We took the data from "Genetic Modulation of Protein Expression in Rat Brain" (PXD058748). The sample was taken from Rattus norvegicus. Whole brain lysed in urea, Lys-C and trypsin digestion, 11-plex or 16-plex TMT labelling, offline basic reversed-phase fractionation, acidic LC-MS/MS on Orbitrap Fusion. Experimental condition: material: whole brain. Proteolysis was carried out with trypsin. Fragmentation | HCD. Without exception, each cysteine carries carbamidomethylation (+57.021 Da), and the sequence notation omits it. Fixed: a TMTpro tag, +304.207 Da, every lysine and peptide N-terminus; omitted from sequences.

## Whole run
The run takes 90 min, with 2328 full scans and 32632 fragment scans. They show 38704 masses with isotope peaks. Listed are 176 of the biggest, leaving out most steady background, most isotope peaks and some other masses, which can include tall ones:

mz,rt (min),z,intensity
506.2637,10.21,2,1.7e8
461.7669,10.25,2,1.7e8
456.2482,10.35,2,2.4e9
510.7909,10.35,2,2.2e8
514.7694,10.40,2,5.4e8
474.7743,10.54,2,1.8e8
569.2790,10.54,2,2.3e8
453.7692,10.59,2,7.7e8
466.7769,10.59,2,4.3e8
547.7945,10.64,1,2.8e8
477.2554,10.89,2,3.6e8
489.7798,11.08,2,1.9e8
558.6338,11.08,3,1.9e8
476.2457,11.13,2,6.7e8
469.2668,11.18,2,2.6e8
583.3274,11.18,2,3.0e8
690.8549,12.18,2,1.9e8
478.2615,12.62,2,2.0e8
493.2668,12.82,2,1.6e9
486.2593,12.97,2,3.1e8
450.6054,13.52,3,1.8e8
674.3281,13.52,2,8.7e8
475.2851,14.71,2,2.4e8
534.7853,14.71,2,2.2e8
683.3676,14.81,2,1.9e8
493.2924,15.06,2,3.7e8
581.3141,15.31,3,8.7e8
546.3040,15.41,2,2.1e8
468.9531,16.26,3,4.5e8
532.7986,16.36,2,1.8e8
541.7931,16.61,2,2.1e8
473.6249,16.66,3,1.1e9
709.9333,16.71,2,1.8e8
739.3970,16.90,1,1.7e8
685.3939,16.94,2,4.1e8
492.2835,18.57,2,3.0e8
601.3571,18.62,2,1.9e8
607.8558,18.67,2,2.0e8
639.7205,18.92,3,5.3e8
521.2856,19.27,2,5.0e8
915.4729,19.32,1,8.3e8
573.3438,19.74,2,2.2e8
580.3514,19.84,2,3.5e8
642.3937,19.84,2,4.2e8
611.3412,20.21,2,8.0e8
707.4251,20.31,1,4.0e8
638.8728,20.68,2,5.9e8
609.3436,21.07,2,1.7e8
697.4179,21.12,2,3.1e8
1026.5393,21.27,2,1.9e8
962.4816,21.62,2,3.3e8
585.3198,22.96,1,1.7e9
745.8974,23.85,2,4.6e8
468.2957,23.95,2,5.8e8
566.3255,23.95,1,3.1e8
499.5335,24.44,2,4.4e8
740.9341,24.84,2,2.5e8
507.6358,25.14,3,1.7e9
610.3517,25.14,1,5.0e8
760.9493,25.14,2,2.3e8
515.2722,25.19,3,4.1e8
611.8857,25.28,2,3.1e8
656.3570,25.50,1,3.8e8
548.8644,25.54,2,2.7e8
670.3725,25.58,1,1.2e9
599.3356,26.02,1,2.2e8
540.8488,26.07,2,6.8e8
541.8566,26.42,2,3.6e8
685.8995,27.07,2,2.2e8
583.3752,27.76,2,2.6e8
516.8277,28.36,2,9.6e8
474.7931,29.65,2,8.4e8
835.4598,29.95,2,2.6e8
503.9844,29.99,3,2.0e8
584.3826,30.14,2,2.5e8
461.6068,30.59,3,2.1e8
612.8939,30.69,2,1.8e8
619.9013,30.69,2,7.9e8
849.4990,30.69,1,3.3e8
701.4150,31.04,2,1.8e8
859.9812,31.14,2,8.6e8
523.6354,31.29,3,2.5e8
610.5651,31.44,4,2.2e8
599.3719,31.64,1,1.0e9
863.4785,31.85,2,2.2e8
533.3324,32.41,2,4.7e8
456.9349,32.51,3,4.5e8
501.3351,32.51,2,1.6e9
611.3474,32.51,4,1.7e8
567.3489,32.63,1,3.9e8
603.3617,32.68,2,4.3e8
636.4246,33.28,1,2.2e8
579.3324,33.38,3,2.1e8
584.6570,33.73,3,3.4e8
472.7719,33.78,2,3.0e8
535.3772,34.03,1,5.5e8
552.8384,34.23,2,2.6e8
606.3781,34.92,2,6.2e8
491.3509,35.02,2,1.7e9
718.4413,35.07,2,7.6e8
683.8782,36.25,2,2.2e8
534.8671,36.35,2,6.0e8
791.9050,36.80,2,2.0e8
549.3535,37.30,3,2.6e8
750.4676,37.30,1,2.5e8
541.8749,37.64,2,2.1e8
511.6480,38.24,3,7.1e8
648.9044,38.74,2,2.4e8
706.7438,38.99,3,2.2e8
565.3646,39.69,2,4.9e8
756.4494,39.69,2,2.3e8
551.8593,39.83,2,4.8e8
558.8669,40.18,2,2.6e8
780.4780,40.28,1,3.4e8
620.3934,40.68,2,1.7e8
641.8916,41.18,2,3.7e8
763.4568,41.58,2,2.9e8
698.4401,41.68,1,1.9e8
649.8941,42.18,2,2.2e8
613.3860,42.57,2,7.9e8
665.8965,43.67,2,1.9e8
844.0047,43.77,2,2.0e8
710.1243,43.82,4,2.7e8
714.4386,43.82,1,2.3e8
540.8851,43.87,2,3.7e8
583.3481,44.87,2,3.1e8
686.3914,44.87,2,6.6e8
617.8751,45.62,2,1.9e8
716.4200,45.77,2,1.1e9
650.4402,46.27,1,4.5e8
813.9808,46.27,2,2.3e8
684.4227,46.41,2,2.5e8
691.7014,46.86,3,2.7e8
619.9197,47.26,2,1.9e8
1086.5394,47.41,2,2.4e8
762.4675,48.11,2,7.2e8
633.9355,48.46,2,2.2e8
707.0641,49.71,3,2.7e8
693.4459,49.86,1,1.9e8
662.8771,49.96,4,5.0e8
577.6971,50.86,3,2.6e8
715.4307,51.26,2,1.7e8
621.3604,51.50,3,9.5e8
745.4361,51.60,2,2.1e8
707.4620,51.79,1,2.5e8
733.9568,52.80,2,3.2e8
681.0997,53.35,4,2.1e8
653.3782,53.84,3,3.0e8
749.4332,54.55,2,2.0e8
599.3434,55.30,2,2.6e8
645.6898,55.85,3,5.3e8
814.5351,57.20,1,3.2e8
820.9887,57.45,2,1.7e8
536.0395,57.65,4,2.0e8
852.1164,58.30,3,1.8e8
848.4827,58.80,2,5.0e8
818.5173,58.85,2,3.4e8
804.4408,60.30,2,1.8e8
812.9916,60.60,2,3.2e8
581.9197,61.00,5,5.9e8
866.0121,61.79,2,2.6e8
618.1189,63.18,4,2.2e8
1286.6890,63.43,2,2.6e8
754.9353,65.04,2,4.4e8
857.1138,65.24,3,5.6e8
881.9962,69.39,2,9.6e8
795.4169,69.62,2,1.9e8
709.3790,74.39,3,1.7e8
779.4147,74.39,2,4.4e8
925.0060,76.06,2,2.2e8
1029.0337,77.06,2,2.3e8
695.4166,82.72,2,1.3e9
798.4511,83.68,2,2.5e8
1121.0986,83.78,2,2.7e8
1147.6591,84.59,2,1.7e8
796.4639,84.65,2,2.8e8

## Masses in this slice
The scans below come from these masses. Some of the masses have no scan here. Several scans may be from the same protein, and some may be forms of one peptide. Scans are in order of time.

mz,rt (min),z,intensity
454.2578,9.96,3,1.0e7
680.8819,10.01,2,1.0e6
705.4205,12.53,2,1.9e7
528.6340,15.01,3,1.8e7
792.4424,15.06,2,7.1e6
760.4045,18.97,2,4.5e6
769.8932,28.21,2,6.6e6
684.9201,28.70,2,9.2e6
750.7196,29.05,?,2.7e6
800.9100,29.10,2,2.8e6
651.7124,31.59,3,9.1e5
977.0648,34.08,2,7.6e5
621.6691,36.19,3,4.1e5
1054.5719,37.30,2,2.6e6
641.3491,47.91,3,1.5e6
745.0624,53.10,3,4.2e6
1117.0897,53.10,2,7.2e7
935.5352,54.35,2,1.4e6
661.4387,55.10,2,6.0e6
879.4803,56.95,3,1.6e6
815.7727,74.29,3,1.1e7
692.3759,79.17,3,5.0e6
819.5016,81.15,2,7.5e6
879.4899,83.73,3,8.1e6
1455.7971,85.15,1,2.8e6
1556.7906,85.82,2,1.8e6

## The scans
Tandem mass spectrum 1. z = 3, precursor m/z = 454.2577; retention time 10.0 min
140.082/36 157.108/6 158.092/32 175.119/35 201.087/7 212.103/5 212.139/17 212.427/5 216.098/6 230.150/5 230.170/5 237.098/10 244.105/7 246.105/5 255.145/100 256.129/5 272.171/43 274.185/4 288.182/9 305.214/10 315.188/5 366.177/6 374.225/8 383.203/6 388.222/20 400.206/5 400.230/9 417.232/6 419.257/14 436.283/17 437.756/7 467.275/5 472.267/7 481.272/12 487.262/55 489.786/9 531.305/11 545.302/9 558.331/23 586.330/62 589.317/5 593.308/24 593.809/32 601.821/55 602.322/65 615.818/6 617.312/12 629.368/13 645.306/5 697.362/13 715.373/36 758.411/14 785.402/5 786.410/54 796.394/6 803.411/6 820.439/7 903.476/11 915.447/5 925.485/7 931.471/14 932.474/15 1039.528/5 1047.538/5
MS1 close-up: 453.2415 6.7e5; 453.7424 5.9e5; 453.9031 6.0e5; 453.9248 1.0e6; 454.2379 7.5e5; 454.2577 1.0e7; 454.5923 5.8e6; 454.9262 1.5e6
First choice: NRAEVSQPR - 99%
Protein: Ubiquitin-like modifier-activating enzyme 1 (Uba1, Q5U300)
Ion assignments:
m/z 157.108: y1-H2O
m/z 158.092: y1-NH3
m/z 175.119: y1
m/z 201.087: AE internal
m/z 216.098: SQ internal
m/z 255.145: y2-NH3
m/z 272.171: y2
m/z 288.182: b2^2
m/z 305.214: cleaved tag
m/z 315.188: b3-NH3^2
m/z 383.203: y3-NH3
m/z 388.222: b4^2
m/z 400.230: y3
m/z 419.257: b1
m/z 437.756: b5^2
m/z 472.267: b6-H2O^2
m/z 481.272: b6^2
m/z 487.262: y4
m/z 545.302: b7^2
m/z 558.331: b2-NH3
m/z 586.330: y5
m/z 629.368: b3-NH3
m/z 697.362: y6-H2O
m/z 715.373: y6
m/z 758.411: b4-NH3
m/z 786.410: y7
m/z 925.485: y8-NH3

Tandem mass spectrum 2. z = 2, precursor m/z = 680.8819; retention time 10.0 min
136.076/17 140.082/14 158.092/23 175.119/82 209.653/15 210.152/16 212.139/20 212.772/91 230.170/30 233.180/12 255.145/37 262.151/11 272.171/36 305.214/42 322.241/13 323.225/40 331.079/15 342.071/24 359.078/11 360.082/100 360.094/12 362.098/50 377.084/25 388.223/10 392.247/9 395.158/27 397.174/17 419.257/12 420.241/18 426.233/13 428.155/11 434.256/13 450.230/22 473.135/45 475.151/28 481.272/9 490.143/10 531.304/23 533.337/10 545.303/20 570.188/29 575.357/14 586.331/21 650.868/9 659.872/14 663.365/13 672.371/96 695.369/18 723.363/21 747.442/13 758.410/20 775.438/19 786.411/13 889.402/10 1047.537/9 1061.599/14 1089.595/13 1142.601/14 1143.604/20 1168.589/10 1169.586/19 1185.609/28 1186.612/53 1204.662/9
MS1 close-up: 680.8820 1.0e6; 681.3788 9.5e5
The same neutral mass as scan 1, in a different charge state and at about the same time. Shared peaks include scan 1's b1, b4^2, b6^2, b7^2, y1, y2, y5 and y7.
First choice: NRAEVSQPR - 98%
Protein: Ubiquitin-like modifier-activating enzyme 1 (Uba1, Q5U300)
Ion assignments:
m/z 158.092: y1-NH3
m/z 175.119: y1
m/z 255.145: y2-NH3
m/z 272.171: y2
m/z 305.214: cleaved tag
m/z 388.223: b4^2
m/z 419.257: b1
m/z 481.272: b6^2
m/z 545.303: b7^2
m/z 575.357: b2
m/z 586.331: y5
m/z 672.371: prec-NH3^2
m/z 747.442: a4
m/z 758.410: b4-NH3
m/z 775.438: b4
m/z 786.411: y7
m/z 1061.599: a7
m/z 1089.595: b7

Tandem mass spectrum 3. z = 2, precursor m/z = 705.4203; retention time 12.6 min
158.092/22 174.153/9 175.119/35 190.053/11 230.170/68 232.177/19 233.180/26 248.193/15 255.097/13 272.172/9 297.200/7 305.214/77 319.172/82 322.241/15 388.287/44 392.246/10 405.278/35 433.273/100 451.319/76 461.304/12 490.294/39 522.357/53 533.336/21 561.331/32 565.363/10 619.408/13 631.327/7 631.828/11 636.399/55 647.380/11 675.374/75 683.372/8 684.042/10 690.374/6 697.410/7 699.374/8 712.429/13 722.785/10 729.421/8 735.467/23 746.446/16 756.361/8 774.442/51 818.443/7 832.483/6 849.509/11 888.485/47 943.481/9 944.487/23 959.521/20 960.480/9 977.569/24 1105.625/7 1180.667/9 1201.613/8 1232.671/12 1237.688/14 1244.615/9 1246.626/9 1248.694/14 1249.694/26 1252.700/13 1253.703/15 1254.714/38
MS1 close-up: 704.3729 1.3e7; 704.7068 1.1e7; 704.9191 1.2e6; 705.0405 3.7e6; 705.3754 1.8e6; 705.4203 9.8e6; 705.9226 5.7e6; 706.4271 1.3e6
First choice: QGANVNAK - 99%
Protein: Ankyrin 2 (Ank2, F1M5N3)
Ion assignments:
m/z 305.214: cleaved tag
m/z 405.278: a1
m/z 433.273: b1
m/z 451.319: y1
m/z 490.294: b2
m/z 522.357: y2
m/z 533.336: a3
m/z 561.331: b3
m/z 636.399: y3
m/z 647.380: a4
m/z 675.374: b4
m/z 735.467: y4
m/z 746.446: a5
m/z 774.442: b5
m/z 832.483: y5-NH3
m/z 849.509: y5
m/z 888.485: b6
m/z 959.521: b7
m/z 977.569: y7

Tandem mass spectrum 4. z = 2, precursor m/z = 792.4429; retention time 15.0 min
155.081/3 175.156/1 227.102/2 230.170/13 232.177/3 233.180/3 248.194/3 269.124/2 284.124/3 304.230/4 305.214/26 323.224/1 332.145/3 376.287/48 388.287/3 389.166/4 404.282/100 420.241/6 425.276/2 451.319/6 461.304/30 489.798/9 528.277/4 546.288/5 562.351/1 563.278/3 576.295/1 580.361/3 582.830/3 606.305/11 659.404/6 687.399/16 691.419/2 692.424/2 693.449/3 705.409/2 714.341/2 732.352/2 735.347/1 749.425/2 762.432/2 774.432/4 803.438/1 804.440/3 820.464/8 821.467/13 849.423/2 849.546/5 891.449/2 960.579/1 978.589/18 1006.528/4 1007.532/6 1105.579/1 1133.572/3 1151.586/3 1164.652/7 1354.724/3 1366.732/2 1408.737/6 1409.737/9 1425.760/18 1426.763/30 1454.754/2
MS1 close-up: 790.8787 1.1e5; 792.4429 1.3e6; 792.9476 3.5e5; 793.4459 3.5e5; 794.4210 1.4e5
First choice: DADERIEK - 90%
Protein: Dynactin subunit 1 (Dctn1, P28023)
Ion assignments:
m/z 305.214: cleaved tag
m/z 420.241: b1
m/z 425.276: y4^2
m/z 451.319: y1
m/z 489.798: y5^2
m/z 562.351: y2-H2O
m/z 580.361: y2
m/z 582.830: y7^2
m/z 606.305: b3
m/z 693.449: y3
m/z 735.347: b4
m/z 849.546: y4
m/z 891.449: b5
m/z 960.579: y5-H2O
m/z 978.589: y5
m/z 1105.579: a7
m/z 1133.572: b7
m/z 1164.652: y7

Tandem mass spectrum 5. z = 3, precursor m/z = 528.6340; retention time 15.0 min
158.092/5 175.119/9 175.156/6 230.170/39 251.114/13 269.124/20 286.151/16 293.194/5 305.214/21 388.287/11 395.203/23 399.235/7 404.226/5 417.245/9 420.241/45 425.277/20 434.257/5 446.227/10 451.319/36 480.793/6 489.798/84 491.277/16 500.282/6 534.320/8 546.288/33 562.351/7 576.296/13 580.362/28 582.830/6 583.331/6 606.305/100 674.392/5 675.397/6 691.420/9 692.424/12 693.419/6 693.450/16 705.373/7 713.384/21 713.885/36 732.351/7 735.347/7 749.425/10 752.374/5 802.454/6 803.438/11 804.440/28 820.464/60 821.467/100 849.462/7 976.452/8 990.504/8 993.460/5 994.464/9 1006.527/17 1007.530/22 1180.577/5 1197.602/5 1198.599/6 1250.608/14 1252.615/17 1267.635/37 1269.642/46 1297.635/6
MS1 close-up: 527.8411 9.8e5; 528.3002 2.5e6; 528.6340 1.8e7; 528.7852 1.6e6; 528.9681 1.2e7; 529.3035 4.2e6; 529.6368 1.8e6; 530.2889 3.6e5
The same neutral mass as scan 4, at another charge and at about the same time. Recurring here: that scan's b3, b4, y1, y2, y3, y4^2, y5^2 and y7^2.
First choice: DADERIEK - 99%
Protein: Dynactin subunit 1 (Dctn1, P28023)
Ion assignments:
m/z 305.214: cleaved tag
m/z 399.235: ERI internal
m/z 420.241: b1
m/z 425.277: y4^2
m/z 446.227: b5^2
m/z 451.319: y1
m/z 480.793: y5-H2O^2
m/z 489.798: y5^2
m/z 491.277: b2
m/z 562.351: y2-H2O
m/z 580.362: y2
m/z 582.830: y7^2
m/z 583.331: y7^2 isotope
m/z 606.305: b3
m/z 693.450: y3
m/z 735.347: b4

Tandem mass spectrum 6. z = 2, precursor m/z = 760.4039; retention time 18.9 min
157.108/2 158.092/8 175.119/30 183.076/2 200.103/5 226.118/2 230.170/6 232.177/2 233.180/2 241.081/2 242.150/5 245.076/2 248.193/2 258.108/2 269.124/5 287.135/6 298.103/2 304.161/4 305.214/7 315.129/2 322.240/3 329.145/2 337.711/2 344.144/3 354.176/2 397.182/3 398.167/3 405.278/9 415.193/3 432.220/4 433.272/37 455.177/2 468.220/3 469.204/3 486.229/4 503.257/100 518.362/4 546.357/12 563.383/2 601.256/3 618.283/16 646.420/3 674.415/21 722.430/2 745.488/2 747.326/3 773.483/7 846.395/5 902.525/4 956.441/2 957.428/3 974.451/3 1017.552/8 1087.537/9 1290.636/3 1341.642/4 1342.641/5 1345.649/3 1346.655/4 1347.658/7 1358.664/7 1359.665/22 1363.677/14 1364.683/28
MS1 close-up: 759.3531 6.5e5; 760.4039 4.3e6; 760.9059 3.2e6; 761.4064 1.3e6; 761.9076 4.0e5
First choice: QLQVEDAQER - 99%
Protein: SH3 and multiple ankyrin repeat domains protein 3 (Shank3, Q9JLU4)
Ion assignments:
m/z 157.108: y1-H2O
m/z 158.092: y1-NH3
m/z 175.119: y1
m/z 200.103: AQ internal
m/z 242.150: LQ internal
m/z 245.076: ED internal
m/z 258.108: QE internal
m/z 287.135: y2-NH3
m/z 304.161: y2
m/z 305.214: cleaved tag
m/z 315.129: DAQ internal
m/z 329.145: AQE internal
m/z 344.144: VED internal
m/z 405.278: a1
m/z 415.193: y3-NH3
m/z 432.220: y3
m/z 433.272: b1
m/z 486.229: y4-NH3
m/z 503.257: y4
m/z 518.362: a2
m/z 546.357: b2
m/z 601.256: y5-NH3
m/z 618.283: y5
m/z 646.420: a3
m/z 674.415: b3
m/z 745.488: a4
m/z 747.326: y6
m/z 773.483: b4
m/z 846.395: y7
m/z 902.525: b5
m/z 956.441: y8-H2O
m/z 957.428: y8-NH3
m/z 974.451: y8
m/z 1017.552: b6
m/z 1087.537: y9

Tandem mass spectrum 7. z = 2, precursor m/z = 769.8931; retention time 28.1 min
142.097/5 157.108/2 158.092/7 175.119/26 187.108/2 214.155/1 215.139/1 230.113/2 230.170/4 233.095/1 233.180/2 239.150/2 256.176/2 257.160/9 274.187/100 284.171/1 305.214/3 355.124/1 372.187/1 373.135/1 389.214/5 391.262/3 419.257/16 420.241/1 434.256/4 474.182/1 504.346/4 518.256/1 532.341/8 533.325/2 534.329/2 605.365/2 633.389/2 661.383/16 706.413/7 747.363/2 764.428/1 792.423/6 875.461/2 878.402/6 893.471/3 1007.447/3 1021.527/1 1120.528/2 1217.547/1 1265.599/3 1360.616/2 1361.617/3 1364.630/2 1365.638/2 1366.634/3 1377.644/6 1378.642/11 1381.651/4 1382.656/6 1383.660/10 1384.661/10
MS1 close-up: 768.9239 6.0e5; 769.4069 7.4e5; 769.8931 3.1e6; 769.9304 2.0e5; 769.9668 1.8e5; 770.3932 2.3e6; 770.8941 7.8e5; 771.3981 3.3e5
First choice: NIEMTQEDVR - 99%
Protein: U5 small nuclear ribonucleoprotein 200 kDa helicase (Snrnp200, F1LNJ2)
Ion assignments:
m/z 157.108: y1-H2O
m/z 158.092: y1-NH3
m/z 175.119: y1
m/z 230.113: TQ internal
m/z 233.095: MT internal
m/z 256.176: y2-H2O
m/z 257.160: y2-NH3
m/z 274.187: y2
m/z 305.214: cleaved tag
m/z 355.124: QED-H2O internal
m/z 372.187: y3-NH3
m/z 373.135: QED internal
m/z 389.214: y3
m/z 391.262: a1
m/z 419.257: b1
m/z 474.182: TQED internal
m/z 504.346: a2
m/z 518.256: y4
m/z 532.341: b2
m/z 633.389: a3
m/z 661.383: b3
m/z 747.363: y6
m/z 764.428: a4
m/z 792.423: b4
m/z 875.461: b5-H2O
m/z 878.402: y7
m/z 893.471: b5
m/z 1007.447: y8
m/z 1021.527: b6
m/z 1120.528: y9
m/z 1265.599: b8

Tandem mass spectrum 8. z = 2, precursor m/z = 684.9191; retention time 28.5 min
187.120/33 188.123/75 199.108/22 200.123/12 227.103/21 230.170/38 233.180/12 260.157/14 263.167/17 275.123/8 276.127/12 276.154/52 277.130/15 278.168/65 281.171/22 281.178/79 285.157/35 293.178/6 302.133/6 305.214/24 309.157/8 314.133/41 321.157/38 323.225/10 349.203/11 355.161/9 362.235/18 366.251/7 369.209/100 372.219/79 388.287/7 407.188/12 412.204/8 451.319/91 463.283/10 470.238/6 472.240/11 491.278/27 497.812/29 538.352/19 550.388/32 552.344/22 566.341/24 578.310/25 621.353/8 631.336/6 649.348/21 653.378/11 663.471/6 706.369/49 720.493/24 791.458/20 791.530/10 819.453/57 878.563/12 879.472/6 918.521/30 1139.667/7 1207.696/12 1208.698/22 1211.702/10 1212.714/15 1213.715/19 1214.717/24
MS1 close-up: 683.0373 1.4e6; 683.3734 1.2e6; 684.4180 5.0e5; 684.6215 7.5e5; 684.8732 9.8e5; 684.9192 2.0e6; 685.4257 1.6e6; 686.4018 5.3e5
First choice: GESAGLVK - 99%
Protein: Inter alpha-trypsin inhibitor, heavy chain 4 (Itih4, F7EYF5)
Ion assignments:
m/z 305.214: cleaved tag
m/z 362.235: b1
m/z 451.319: y1
m/z 463.283: a2
m/z 491.278: b2
m/z 550.388: y2
m/z 578.310: b3
m/z 621.353: a4
m/z 631.336: b4-H2O
m/z 649.348: b4
m/z 663.471: y3
m/z 706.369: b5
m/z 720.493: y4
m/z 791.458: a6
m/z 791.530: y5
m/z 819.453: b6
m/z 878.563: y6
m/z 918.521: b7

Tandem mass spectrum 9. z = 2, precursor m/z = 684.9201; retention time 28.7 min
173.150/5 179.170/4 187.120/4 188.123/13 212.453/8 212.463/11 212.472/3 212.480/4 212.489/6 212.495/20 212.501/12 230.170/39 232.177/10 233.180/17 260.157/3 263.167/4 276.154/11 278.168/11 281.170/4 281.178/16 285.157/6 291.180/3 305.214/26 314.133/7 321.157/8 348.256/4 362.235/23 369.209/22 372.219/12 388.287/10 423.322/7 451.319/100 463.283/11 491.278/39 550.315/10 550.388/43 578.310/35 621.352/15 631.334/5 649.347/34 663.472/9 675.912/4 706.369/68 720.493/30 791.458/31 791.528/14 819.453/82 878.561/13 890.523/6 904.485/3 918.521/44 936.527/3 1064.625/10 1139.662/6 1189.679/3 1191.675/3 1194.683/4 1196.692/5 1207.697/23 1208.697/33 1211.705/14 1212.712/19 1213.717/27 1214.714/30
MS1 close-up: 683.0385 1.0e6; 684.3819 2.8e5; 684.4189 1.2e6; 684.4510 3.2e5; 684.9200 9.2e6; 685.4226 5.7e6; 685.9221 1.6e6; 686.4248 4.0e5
Same precursor as scan 8 and at about the same time. Recurring here: scan 8's b6, b7, y1, y2, y3, y4, y5 and y6.
First choice: GESAGLVK - 99%
Protein: Inter alpha-trypsin inhibitor, heavy chain 4 (Itih4, F7EYF5)
Ion assignments:
m/z 305.214: cleaved tag
m/z 362.235: b1
m/z 451.319: y1
m/z 463.283: a2
m/z 491.278: b2
m/z 550.315: a3
m/z 550.388: y2
m/z 578.310: b3
m/z 621.352: a4
m/z 631.334: b4-H2O
m/z 649.347: b4
m/z 663.472: y3
m/z 675.912: prec-H2O^2
m/z 706.369: b5
m/z 720.493: y4
m/z 791.458: a6
m/z 791.528: y5
m/z 819.453: b6
m/z 878.561: y6
m/z 890.523: a7
m/z 918.521: b7

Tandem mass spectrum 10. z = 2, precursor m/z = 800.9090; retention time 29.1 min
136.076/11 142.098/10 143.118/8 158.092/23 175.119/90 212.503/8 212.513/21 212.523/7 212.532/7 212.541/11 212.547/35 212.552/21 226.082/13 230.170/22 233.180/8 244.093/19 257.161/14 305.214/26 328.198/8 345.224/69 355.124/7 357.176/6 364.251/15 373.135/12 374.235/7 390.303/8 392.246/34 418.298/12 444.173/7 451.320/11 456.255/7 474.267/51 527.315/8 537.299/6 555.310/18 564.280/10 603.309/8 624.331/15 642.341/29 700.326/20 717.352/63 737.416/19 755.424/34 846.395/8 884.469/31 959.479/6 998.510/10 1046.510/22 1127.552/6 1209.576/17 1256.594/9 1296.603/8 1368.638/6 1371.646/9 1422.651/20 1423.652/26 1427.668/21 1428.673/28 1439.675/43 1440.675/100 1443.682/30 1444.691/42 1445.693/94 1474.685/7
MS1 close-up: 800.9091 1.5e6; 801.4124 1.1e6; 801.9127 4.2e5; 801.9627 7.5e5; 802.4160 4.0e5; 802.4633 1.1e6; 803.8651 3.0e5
First choice: SYSLENEEAVR - 99%
Protein: Kelch-like protein 11 (Klhl11, D3ZPJ1)
Ion assignments:
m/z 136.076: Imm-Y
m/z 158.092: y1-NH3
m/z 175.119: y1
m/z 226.082: EN-H2O internal
m/z 244.093: EN internal
m/z 257.161: y2-NH3
m/z 305.214: cleaved tag
m/z 328.198: y3-NH3
m/z 345.224: y3
m/z 355.124: ENE-H2O internal
m/z 357.176: LEN internal
m/z 364.251: a1
m/z 373.135: ENE internal
m/z 392.246: b1
m/z 444.173: NEEA internal
m/z 456.255: y4-H2O
m/z 474.267: y4
m/z 527.315: a2
m/z 537.299: b2-H2O
m/z 555.310: b2
m/z 603.309: y5
m/z 624.331: b3-H2O
m/z 642.341: b3
m/z 700.326: y6-NH3
m/z 717.352: y6
m/z 737.416: b4-H2O
m/z 755.424: b4
m/z 846.395: y7
m/z 884.469: b5
m/z 959.479: y8
m/z 998.510: b6
m/z 1046.510: y9
m/z 1127.552: b7
m/z 1209.576: y10
m/z 1256.594: b8

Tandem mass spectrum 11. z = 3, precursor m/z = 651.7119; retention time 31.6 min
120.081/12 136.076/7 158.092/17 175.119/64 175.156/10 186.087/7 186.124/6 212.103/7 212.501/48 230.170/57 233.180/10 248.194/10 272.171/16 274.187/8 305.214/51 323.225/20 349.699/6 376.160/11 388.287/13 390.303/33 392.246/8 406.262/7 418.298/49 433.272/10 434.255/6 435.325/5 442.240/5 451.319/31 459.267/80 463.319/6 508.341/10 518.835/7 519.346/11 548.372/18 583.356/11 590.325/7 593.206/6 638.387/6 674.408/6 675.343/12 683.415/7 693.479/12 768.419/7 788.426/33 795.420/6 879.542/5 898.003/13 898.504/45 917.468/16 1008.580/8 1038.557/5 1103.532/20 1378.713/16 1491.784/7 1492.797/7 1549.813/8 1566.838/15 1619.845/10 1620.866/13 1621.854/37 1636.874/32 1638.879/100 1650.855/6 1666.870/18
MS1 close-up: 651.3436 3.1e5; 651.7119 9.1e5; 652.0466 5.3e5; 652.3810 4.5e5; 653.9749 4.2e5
First choice: IKGEELSEANVR - 99%
Protein: Dynactin subunit 1 (Dctn1, P28023)
Ion assignments:
m/z 158.092: y1-NH3
m/z 175.119: y1
m/z 274.187: y2
m/z 305.214: cleaved tag
m/z 390.303: a1
m/z 418.298: b1
m/z 442.240: y4-NH3
m/z 459.267: y4
m/z 518.835: b4^2
m/z 583.356: b5^2
m/z 674.408: b7-H2O^2
m/z 675.343: y6
m/z 683.415: b7^2
m/z 768.419: y11^2
m/z 788.426: y7
m/z 917.468: y8
m/z 1103.532: y10

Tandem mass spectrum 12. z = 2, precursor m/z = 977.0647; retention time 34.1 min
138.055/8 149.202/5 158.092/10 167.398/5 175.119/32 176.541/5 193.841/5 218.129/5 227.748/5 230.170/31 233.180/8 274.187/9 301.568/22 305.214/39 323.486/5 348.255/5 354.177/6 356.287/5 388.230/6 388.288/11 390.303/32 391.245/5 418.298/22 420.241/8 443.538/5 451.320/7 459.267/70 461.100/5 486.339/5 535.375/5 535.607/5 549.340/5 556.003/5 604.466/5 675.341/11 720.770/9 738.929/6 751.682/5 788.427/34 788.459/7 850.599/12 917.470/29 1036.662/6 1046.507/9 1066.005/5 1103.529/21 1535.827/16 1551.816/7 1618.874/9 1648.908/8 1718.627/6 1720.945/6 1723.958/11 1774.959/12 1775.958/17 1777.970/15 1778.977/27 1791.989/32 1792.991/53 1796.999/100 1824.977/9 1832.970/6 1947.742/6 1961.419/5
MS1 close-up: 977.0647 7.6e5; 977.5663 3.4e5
Same neutral mass as scan 11, at another charge, but 3 min later. The peaks in common include that scan's b1, y1, y2, y4, y6, y7, y8 and y10.
First choice: IKGEELSEANVR - 99%
Protein: Dynactin subunit 1 (Dctn1, P28023)
Ion assignments:
m/z 158.092: y1-NH3
m/z 175.119: y1
m/z 274.187: y2
m/z 305.214: cleaved tag
m/z 388.230: y3
m/z 390.303: a1
m/z 418.298: b1
m/z 459.267: y4
m/z 675.341: y6
m/z 738.929: b8-H2O^2
m/z 788.427: y7
m/z 850.599: b2
m/z 917.470: y8
m/z 1036.662: b4
m/z 1046.507: y9
m/z 1103.529: y10
m/z 1535.827: y11

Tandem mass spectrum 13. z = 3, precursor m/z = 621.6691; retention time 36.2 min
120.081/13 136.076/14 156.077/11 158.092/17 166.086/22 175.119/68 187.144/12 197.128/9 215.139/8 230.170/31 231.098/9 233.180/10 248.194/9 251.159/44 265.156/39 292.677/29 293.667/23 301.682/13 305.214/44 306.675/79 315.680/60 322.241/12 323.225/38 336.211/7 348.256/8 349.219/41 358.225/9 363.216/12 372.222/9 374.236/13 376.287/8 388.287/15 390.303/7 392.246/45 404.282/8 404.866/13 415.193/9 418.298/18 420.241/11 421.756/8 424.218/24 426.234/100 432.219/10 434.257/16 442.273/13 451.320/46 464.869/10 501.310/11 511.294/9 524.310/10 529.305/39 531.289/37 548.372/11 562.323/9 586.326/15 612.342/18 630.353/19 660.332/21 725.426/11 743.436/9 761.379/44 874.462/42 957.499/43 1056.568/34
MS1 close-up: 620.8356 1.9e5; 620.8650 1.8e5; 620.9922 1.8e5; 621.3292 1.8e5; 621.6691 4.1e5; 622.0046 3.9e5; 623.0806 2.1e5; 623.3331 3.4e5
First choice: SHTIVM[Oxidation]LTEVQER - 99%
Protein: Receptor-type tyrosine-protein phosphatase epsilon (Ptpre, B2GV87)
Ion assignments:
m/z 158.092: y1-NH3
m/z 175.119: y1
m/z 187.144: TI-CO internal
m/z 197.128: TI-H2O internal
m/z 215.139: TI internal
m/z 231.098: TE internal
m/z 265.156: b2^2
m/z 305.214: cleaved tag
m/z 306.675: b3-H2O^2
m/z 315.680: b3^2
m/z 363.216: b4-H2O^2
m/z 372.222: b4^2
m/z 392.246: b1
m/z 415.193: y3-NH3
m/z 421.756: b5^2
m/z 432.219: y3
m/z 501.310: a2
m/z 511.294: b2-H2O
m/z 529.305: b2
m/z 531.289: y4
m/z 612.342: b3-H2O
m/z 630.353: b3
m/z 660.332: y5
m/z 725.426: b4-H2O
m/z 743.436: b4
m/z 761.379: y6
m/z 874.462: y7
m/z 957.499: y8-CH4SO
m/z 1056.568: y9-CH4SO

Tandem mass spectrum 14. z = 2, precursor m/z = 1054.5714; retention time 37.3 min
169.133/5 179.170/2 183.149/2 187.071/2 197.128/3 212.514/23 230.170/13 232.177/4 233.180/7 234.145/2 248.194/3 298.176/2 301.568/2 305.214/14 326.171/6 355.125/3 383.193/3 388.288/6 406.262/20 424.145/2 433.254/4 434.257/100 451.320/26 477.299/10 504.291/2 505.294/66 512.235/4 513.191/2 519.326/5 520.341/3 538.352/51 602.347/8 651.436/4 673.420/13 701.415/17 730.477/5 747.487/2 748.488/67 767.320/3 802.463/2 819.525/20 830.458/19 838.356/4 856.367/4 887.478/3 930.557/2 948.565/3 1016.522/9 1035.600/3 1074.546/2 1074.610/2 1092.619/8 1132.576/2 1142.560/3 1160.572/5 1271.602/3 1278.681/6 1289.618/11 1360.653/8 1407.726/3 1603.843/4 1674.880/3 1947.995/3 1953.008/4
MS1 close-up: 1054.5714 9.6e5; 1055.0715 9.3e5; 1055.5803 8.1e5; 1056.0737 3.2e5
First choice: EAPVEGEGSEAPISK - 99%
Protein: SH3 and PX domains 2A (Sh3pxd2a, A0ABK0LP68)
Ion assignments:
m/z 169.133: PV-CO internal
m/z 187.071: EG internal
m/z 197.128: PV internal
m/z 298.176: PIS internal
m/z 305.214: cleaved tag
m/z 326.171: PVE internal
m/z 383.193: PVEG internal
m/z 406.262: a1
m/z 434.257: b1
m/z 451.320: y1
m/z 477.299: a2
m/z 505.294: b2
m/z 512.235: PVEGE internal
m/z 520.341: y2-H2O
m/z 538.352: y2
m/z 602.347: b3
m/z 651.436: y3
m/z 673.420: a4
m/z 701.415: b4
m/z 730.477: y4-H2O
m/z 748.488: y4
m/z 802.463: a5
m/z 819.525: y5
m/z 830.458: b5
m/z 887.478: b6
m/z 930.557: y6-H2O
m/z 948.565: y6
m/z 1016.522: b7
m/z 1035.600: y7
m/z 1074.610: y8-H2O
m/z 1092.619: y8
m/z 1132.576: a9
m/z 1142.560: b9-H2O
m/z 1160.572: b9
m/z 1271.602: b10-H2O
m/z 1278.681: y10
m/z 1289.618: b10
m/z 1360.653: b11
m/z 1407.726: y11
m/z 1603.843: y13
m/z 1674.880: y14

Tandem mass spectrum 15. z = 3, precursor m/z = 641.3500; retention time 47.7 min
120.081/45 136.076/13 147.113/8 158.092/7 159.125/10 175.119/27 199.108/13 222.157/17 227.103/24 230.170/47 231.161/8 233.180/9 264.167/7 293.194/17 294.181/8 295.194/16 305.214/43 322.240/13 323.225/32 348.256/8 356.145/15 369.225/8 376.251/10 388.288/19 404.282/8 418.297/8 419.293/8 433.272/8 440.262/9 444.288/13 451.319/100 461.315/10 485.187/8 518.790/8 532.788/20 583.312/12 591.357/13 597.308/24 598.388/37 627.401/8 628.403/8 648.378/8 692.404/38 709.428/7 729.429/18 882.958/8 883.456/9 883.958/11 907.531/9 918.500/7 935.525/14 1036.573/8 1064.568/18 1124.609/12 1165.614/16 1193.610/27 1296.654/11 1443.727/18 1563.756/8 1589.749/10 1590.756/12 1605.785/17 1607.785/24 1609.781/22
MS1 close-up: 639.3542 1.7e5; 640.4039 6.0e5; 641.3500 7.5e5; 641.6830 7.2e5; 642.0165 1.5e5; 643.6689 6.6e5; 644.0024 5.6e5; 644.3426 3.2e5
First choice: RFTPEEEMFK - 99%
Protein: Ankyrin 2 (Ank2, F1M5N3)
Ion assignments:
m/z 120.081: Imm-F
m/z 231.161: b1^2
m/z 305.214: cleaved tag
m/z 356.145: PEE internal
m/z 451.319: y1
m/z 461.315: b1
m/z 485.187: PEEE internal
m/z 532.788: b6^2
m/z 591.357: b2-NH3
m/z 597.308: b7^2
m/z 598.388: y2
m/z 692.404: b3-NH3
m/z 709.428: b3
m/z 729.429: y3
m/z 907.531: a5
m/z 918.500: b5-NH3
m/z 935.525: b5
m/z 1036.573: a6
m/z 1064.568: b6
m/z 1165.614: a7
m/z 1193.610: b7
m/z 1296.654: y8-H2O

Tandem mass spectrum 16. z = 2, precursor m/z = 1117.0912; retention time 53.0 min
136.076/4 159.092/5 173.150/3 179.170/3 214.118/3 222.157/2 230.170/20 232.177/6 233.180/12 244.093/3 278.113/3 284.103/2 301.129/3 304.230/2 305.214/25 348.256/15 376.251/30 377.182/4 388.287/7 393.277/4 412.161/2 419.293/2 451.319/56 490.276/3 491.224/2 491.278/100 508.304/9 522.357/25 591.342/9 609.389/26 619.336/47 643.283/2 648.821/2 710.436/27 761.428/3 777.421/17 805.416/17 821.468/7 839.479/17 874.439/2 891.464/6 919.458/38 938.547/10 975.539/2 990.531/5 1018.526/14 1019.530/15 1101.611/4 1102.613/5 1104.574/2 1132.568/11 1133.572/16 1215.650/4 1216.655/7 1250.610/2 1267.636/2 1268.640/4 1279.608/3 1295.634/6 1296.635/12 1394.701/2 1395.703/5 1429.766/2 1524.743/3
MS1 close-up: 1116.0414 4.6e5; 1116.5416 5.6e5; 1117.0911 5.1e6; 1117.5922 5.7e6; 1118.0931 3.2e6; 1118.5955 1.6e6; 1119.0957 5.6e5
First choice: ADQWNVNYVETSAK - 99%
Protein: Ras-related protein Ral-A (Rala, P63322)
Ion assignments:
m/z 136.076: Imm-Y
m/z 159.092: Imm-W
m/z 214.118: NV internal
m/z 244.093: DQ internal
m/z 278.113: NY internal
m/z 301.129: WN internal
m/z 305.214: cleaved tag
m/z 348.256: a1
m/z 376.251: b1
m/z 377.182: VNY internal
m/z 451.319: y1
m/z 491.224: NVNY internal
m/z 491.278: b2
m/z 522.357: y2
m/z 591.342: a3
m/z 609.389: y3
m/z 619.336: b3
m/z 710.436: y4
m/z 777.421: a4
m/z 805.416: b4
m/z 821.468: y5-H2O
m/z 839.479: y5
m/z 891.464: a5
m/z 919.458: b5
m/z 938.547: y6
m/z 990.531: a6
m/z 1018.526: b6
m/z 1019.530: b6 isotope
m/z 1101.611: y7
m/z 1102.613: y7 isotope
m/z 1104.574: a7
m/z 1132.568: b7
m/z 1215.650: y8
m/z 1267.636: a8
m/z 1295.634: b8
m/z 1394.701: b9

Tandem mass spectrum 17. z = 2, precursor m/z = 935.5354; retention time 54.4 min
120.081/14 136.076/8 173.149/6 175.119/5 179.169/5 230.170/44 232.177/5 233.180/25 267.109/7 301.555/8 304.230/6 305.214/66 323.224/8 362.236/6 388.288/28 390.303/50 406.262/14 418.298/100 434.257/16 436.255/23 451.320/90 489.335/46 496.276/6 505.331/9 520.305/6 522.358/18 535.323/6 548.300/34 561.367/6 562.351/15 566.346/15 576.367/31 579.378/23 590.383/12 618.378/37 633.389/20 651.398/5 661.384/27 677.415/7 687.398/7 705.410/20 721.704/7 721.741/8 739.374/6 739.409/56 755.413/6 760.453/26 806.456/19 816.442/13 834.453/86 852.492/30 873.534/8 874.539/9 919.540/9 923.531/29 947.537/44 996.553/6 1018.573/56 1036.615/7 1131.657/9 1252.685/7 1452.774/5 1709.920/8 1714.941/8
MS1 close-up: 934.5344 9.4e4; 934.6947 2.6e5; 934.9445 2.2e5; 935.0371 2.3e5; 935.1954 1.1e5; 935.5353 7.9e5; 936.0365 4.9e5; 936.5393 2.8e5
First choice: LAESEIALCQK - 99%
Protein: Peptide chain release factor 1-like, mitochondrial (Mtrf1l, Q4V7E5)
Ion assignments:
m/z 305.214: cleaved tag
m/z 390.303: a1
m/z 418.298: b1
m/z 451.320: y1
m/z 489.335: b2
m/z 561.367: y2-H2O
m/z 562.351: y2-NH3
m/z 579.378: y2
m/z 590.383: a3
m/z 618.378: b3
m/z 677.415: a4
m/z 687.398: b4-H2O
m/z 705.410: b4
m/z 739.409: y3
m/z 806.456: a5
m/z 816.442: b5-H2O
m/z 834.453: b5
m/z 852.492: y4
m/z 919.540: a6
m/z 923.531: y5
m/z 947.537: b6
m/z 1018.573: b7
m/z 1036.615: y6
m/z 1131.657: b8
m/z 1252.685: y8
m/z 1452.774: y10

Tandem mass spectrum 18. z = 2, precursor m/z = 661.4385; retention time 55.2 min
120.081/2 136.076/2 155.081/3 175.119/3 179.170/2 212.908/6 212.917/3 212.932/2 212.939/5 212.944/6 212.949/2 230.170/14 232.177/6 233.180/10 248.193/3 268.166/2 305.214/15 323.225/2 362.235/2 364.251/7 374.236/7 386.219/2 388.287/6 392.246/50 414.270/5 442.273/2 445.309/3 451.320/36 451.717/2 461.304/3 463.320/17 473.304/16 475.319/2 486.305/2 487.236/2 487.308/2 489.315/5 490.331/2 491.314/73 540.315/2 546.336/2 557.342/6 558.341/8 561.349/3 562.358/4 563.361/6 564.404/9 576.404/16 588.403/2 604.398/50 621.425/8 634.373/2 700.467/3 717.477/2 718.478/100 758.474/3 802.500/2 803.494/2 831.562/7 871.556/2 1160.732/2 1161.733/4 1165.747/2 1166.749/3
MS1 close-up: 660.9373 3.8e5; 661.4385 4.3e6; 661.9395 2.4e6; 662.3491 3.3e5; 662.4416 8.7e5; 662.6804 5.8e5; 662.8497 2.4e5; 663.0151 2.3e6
First choice: SVLPGLK - 55% / SVIPGLK - 40%
Protein: Inter alpha-trypsin inhibitor, heavy chain 4 (Itih4, F7EYF5) (or a close relative)
Ion assignments, taking the likeliest candidate:
m/z 155.081: PG internal
m/z 268.166: LPG internal
m/z 305.214: cleaved tag
m/z 364.251: a1
m/z 392.246: b1
m/z 451.320: y1
m/z 463.320: a2
m/z 473.304: b2-H2O
m/z 491.314: b2
m/z 564.404: y2
m/z 576.404: a3
m/z 604.398: b3
m/z 621.425: y3
m/z 700.467: y4-H2O
m/z 718.478: y4
m/z 758.474: b5
m/z 831.562: y5
m/z 871.556: b6

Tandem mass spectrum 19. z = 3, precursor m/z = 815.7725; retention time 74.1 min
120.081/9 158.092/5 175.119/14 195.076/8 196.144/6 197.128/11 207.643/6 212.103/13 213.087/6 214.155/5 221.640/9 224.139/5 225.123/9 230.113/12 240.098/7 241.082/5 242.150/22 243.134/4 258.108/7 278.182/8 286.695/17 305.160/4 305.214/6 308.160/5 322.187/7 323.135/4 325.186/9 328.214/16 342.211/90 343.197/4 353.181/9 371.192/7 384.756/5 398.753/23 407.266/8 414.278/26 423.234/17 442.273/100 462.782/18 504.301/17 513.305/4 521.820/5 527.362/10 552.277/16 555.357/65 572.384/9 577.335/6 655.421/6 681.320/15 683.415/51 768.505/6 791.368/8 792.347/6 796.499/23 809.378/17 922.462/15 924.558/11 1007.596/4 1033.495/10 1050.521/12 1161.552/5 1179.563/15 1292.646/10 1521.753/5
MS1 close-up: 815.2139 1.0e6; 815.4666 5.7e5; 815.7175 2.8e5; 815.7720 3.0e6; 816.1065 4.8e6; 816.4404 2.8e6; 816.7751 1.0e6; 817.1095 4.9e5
First choice: HLQLQTQLEQLQEETFR - 99%
Protein: Protein Hook homolog 3 (Hook3, A0A8I5ZWS4)
Ion assignments:
m/z 120.081: Imm-F
m/z 158.092: y1-NH3
m/z 175.119: y1
m/z 212.103: QT-H2O internal
m/z 214.155: LQ-CO internal
m/z 221.640: b1^2
m/z 225.123: LE-H2O internal
m/z 230.113: QT internal
m/z 240.098: EQ-H2O internal
m/z 242.150: LQ internal
m/z 243.134: LE internal
m/z 258.108: EQ internal
m/z 278.182: b2^2
m/z 305.160: y2-NH3
m/z 305.214: cleaved tag
m/z 322.187: y2
m/z 325.186: LQT-H2O internal
m/z 342.211: b3^2
m/z 343.197: LQT internal
m/z 353.181: QLE-H2O internal
m/z 371.192: QLE internal
m/z 398.753: b4^2
m/z 414.278: a1
m/z 423.234: y3
m/z 442.273: b1
m/z 462.782: b5^2
m/z 504.301: b6-H2O^2
m/z 513.305: b6^2
m/z 527.362: a2
m/z 552.277: y4
m/z 555.357: b2
m/z 577.335: b7^2
m/z 655.421: a3
m/z 681.320: y5
m/z 683.415: b3
m/z 768.505: a4
m/z 791.368: y6-H2O
m/z 792.347: y6-NH3
m/z 796.499: b4
m/z 809.378: y6
m/z 922.462: y7
m/z 924.558: b5
m/z 1007.596: b6-H2O
m/z 1033.495: y8-NH3
m/z 1050.521: y8
m/z 1161.552: y9-H2O
m/z 1179.563: y9
m/z 1292.646: y10
m/z 1521.753: y12

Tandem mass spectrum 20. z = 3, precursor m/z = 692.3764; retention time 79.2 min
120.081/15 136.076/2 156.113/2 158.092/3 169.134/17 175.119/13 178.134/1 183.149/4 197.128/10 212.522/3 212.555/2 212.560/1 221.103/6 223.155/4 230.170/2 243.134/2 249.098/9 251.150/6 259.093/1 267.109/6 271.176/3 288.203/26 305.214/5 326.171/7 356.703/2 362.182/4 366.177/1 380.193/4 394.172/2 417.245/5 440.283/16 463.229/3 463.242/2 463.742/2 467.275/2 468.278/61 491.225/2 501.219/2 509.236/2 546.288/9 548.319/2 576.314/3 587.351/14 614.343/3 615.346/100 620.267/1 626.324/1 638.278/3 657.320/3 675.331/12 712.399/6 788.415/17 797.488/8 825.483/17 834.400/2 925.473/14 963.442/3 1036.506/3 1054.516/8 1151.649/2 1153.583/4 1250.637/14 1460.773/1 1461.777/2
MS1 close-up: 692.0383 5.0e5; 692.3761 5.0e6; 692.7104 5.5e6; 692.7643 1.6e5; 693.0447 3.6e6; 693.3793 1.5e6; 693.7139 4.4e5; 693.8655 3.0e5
First choice: YFPIPVEHLEEEIR - 99%
Protein: Receptor-type tyrosine-protein phosphatase epsilon (Ptpre, B2GV87)
Ion assignments:
m/z 120.081: Imm-F
m/z 136.076: Imm-Y
m/z 158.092: y1-NH3
m/z 169.134: PV-CO internal
m/z 175.119: y1
m/z 197.128: PV internal
m/z 223.155: HL-CO internal
m/z 243.134: LE internal
m/z 249.098: EH-H2O internal
m/z 251.150: HL internal
m/z 259.093: EE internal
m/z 267.109: EH internal
m/z 271.176: y2-NH3
m/z 288.203: y2
m/z 305.214: cleaved tag
m/z 326.171: PVE internal
m/z 362.182: EHL-H2O internal
m/z 366.177: VEH internal
m/z 380.193: EHL internal
m/z 417.245: y3
m/z 440.283: a1
m/z 463.229: PVEH internal
m/z 463.242: y7^2
m/z 468.278: b1
m/z 501.219: LEEE internal
m/z 509.236: EHLE internal
m/z 546.288: y4
m/z 576.314: PVEHL internal
m/z 587.351: a2
m/z 615.346: b2
m/z 657.320: y5-H2O
m/z 675.331: y5
m/z 712.399: b3
m/z 788.415: y6
m/z 797.488: a4
m/z 825.483: b4
m/z 925.473: y7
m/z 1036.506: y8-H2O
m/z 1054.516: y8
m/z 1153.583: y9
m/z 1250.637: y10
m/z 1460.773: y12
m/z 1461.777: y12 isotope

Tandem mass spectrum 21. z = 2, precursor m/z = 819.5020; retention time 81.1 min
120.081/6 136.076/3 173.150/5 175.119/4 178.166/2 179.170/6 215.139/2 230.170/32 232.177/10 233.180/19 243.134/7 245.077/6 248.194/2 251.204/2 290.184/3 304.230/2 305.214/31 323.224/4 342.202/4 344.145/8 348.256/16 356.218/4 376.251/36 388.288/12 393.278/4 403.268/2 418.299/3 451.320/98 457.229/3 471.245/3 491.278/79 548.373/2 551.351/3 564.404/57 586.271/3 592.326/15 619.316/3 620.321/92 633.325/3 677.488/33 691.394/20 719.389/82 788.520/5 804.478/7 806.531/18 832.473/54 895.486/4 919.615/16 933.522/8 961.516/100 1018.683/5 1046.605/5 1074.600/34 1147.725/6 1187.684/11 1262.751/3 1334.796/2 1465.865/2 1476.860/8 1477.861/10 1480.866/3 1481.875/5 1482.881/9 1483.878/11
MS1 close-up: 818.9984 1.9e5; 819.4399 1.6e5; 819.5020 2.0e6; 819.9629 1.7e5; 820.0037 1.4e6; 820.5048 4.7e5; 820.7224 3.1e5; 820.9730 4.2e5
First choice: ADEVLEILK - 99%
Protein: U5 small nuclear ribonucleoprotein 200 kDa helicase (Snrnp200, F1LNJ2)
Ion assignments:
m/z 215.139: LE-CO internal
m/z 243.134: LE internal
m/z 245.077: DE internal
m/z 305.214: cleaved tag
m/z 342.202: EVL internal
m/z 344.145: DEV internal
m/z 348.256: a1
m/z 356.218: LEI internal
m/z 376.251: b1
m/z 451.320: y1
m/z 457.229: DEVL internal
m/z 471.245: EVLE internal
m/z 491.278: b2
m/z 564.404: y2
m/z 592.326: a3
m/z 620.321: b3
m/z 677.488: y3
m/z 691.394: a4
m/z 719.389: b4
m/z 788.520: y4-H2O
m/z 804.478: a5
m/z 806.531: y4
m/z 832.473: b5
m/z 919.615: y5
m/z 933.522: a6
m/z 961.516: b6
m/z 1018.683: y6
m/z 1046.605: a7
m/z 1074.600: b7
m/z 1147.725: y7
m/z 1187.684: b8
m/z 1262.751: y8

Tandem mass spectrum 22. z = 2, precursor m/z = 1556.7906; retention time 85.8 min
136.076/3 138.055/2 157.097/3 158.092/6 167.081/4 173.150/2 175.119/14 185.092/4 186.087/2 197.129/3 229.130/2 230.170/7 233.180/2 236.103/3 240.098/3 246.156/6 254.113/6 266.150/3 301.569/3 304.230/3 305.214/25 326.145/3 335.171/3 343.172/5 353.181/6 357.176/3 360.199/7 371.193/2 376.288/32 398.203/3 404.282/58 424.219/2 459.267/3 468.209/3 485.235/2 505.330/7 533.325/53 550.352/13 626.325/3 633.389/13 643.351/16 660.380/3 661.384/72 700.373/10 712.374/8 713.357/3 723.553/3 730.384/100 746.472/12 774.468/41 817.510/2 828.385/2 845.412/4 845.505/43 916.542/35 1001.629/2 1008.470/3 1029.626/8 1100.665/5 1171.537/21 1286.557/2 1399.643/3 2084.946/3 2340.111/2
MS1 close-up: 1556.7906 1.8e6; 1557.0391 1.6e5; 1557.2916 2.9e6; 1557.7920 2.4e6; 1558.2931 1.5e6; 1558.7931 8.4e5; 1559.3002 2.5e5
First choice: VEQIAAIAQELNELDYYDSPSVNAR - 99%
Protein: Alpha-actinin-1 (Actn1, Q9Z1P2)
Ion assignments:
m/z 136.076: Imm-Y
m/z 157.097: SP-CO internal
m/z 158.092: y1-NH3
m/z 167.081: SP-H2O internal
m/z 175.119: y1
m/z 185.092: SP internal
m/z 186.087: NA internal
m/z 229.130: y2-NH3
m/z 246.156: y2
m/z 305.214: cleaved tag
m/z 343.172: y3-NH3
m/z 353.181: EQI-H2O internal
m/z 357.176: ELN internal
m/z 360.199: y3
m/z 371.193: EQI internal
m/z 376.288: a1
m/z 398.203: PSVN internal
m/z 404.282: b1
m/z 459.267: y4
m/z 485.235: QELN internal
m/z 505.330: a2
m/z 533.325: b2
m/z 626.325: y6-NH3
m/z 633.389: a3
m/z 643.351: y6
m/z 661.384: b3
m/z 712.374: y7-H2O
m/z 713.357: y7-NH3
m/z 730.384: y7
m/z 746.472: a4
m/z 774.468: b4
m/z 817.510: a5
m/z 828.385: y8-NH3
m/z 845.412: y8
m/z 845.505: b5
m/z 916.542: b6
m/z 1001.629: a7
m/z 1008.470: y9
m/z 1029.626: b7
m/z 1100.665: b8
m/z 1171.537: y10
m/z 1286.557: y11
m/z 1399.643: y12

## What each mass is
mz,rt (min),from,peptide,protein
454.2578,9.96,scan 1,NRAEVSQPR,Uba1
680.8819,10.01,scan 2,NRAEVSQPR,Uba1
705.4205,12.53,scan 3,QGANVNAK,Ank2
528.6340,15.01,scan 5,DADERIEK,Dctn1
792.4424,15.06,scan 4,DADERIEK,Dctn1
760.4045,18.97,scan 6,QLQVEDAQER,Shank3
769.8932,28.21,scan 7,NIEMTQEDVR,Snrnp200
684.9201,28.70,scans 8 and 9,GESAGLVK,Itih4
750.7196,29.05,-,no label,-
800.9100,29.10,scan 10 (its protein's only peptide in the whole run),SYSLENEEAVR,Klhl11 (rests on one peptide)
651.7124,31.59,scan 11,IKGEELSEANVR,Dctn1
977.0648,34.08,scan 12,IKGEELSEANVR,Dctn1
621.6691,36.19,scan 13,SHTIVM[Oxidation]LTEVQER,Ptpre
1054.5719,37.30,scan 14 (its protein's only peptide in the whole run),EAPVEGEGSEAPISK,Sh3pxd2a (rests on one peptide)
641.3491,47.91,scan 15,RFTPEEEMFK,Ank2
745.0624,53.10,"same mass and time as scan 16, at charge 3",ADQWNVNYVETSAK,Rala
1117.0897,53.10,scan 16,ADQWNVNYVETSAK,Rala
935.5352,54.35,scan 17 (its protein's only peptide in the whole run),LAESEIALCQK,Mtrf1l (rests on one peptide)
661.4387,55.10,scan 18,SVLPGLK (I or L uncertain),Itih4 (or a close relative)
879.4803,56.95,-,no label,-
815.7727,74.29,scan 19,HLQLQTQLEQLQEETFR,Hook3
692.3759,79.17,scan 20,YFPIPVEHLEEEIR,Ptpre
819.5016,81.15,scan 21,ADEVLEILK,Snrnp200
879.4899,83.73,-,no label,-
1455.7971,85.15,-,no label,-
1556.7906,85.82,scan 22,VEQIAAIAQELNELDYYDSPSVNAR,Actn1

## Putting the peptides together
- Scans 3 and 15: 2 peptides of Ankyrin 2 (Ank2, F1M5N3). These scans cover residues 746-753 and 2541-2550 of its 4017 residues.
- Scans 4, 5, 11 and 12: 2 peptides of Dynactin subunit 1 (Dctn1, P28023). These scans cover residues 960-971 and 985-992 of its 1280 residues.
- Scans 7 and 21: 2 peptides of U5 small nuclear ribonucleoprotein 200 kDa helicase (Snrnp200, F1LNJ2). These scans cover residues 286-294 and 638-647 of its 2139 residues.
- Scans 8, 9 and 18: 2 peptides of Inter alpha-trypsin inhibitor, heavy chain 4 (Itih4, F7EYF5). These scans cover residues 112-119 and 829-835 of its 933 residues. 1 of the peptides could also come from a close relative.
- Scans 13 and 20: 2 peptides of Receptor-type tyrosine-protein phosphatase epsilon (Ptpre, B2GV87). These scans cover residues 111-124 and 518-530 of its 699 residues.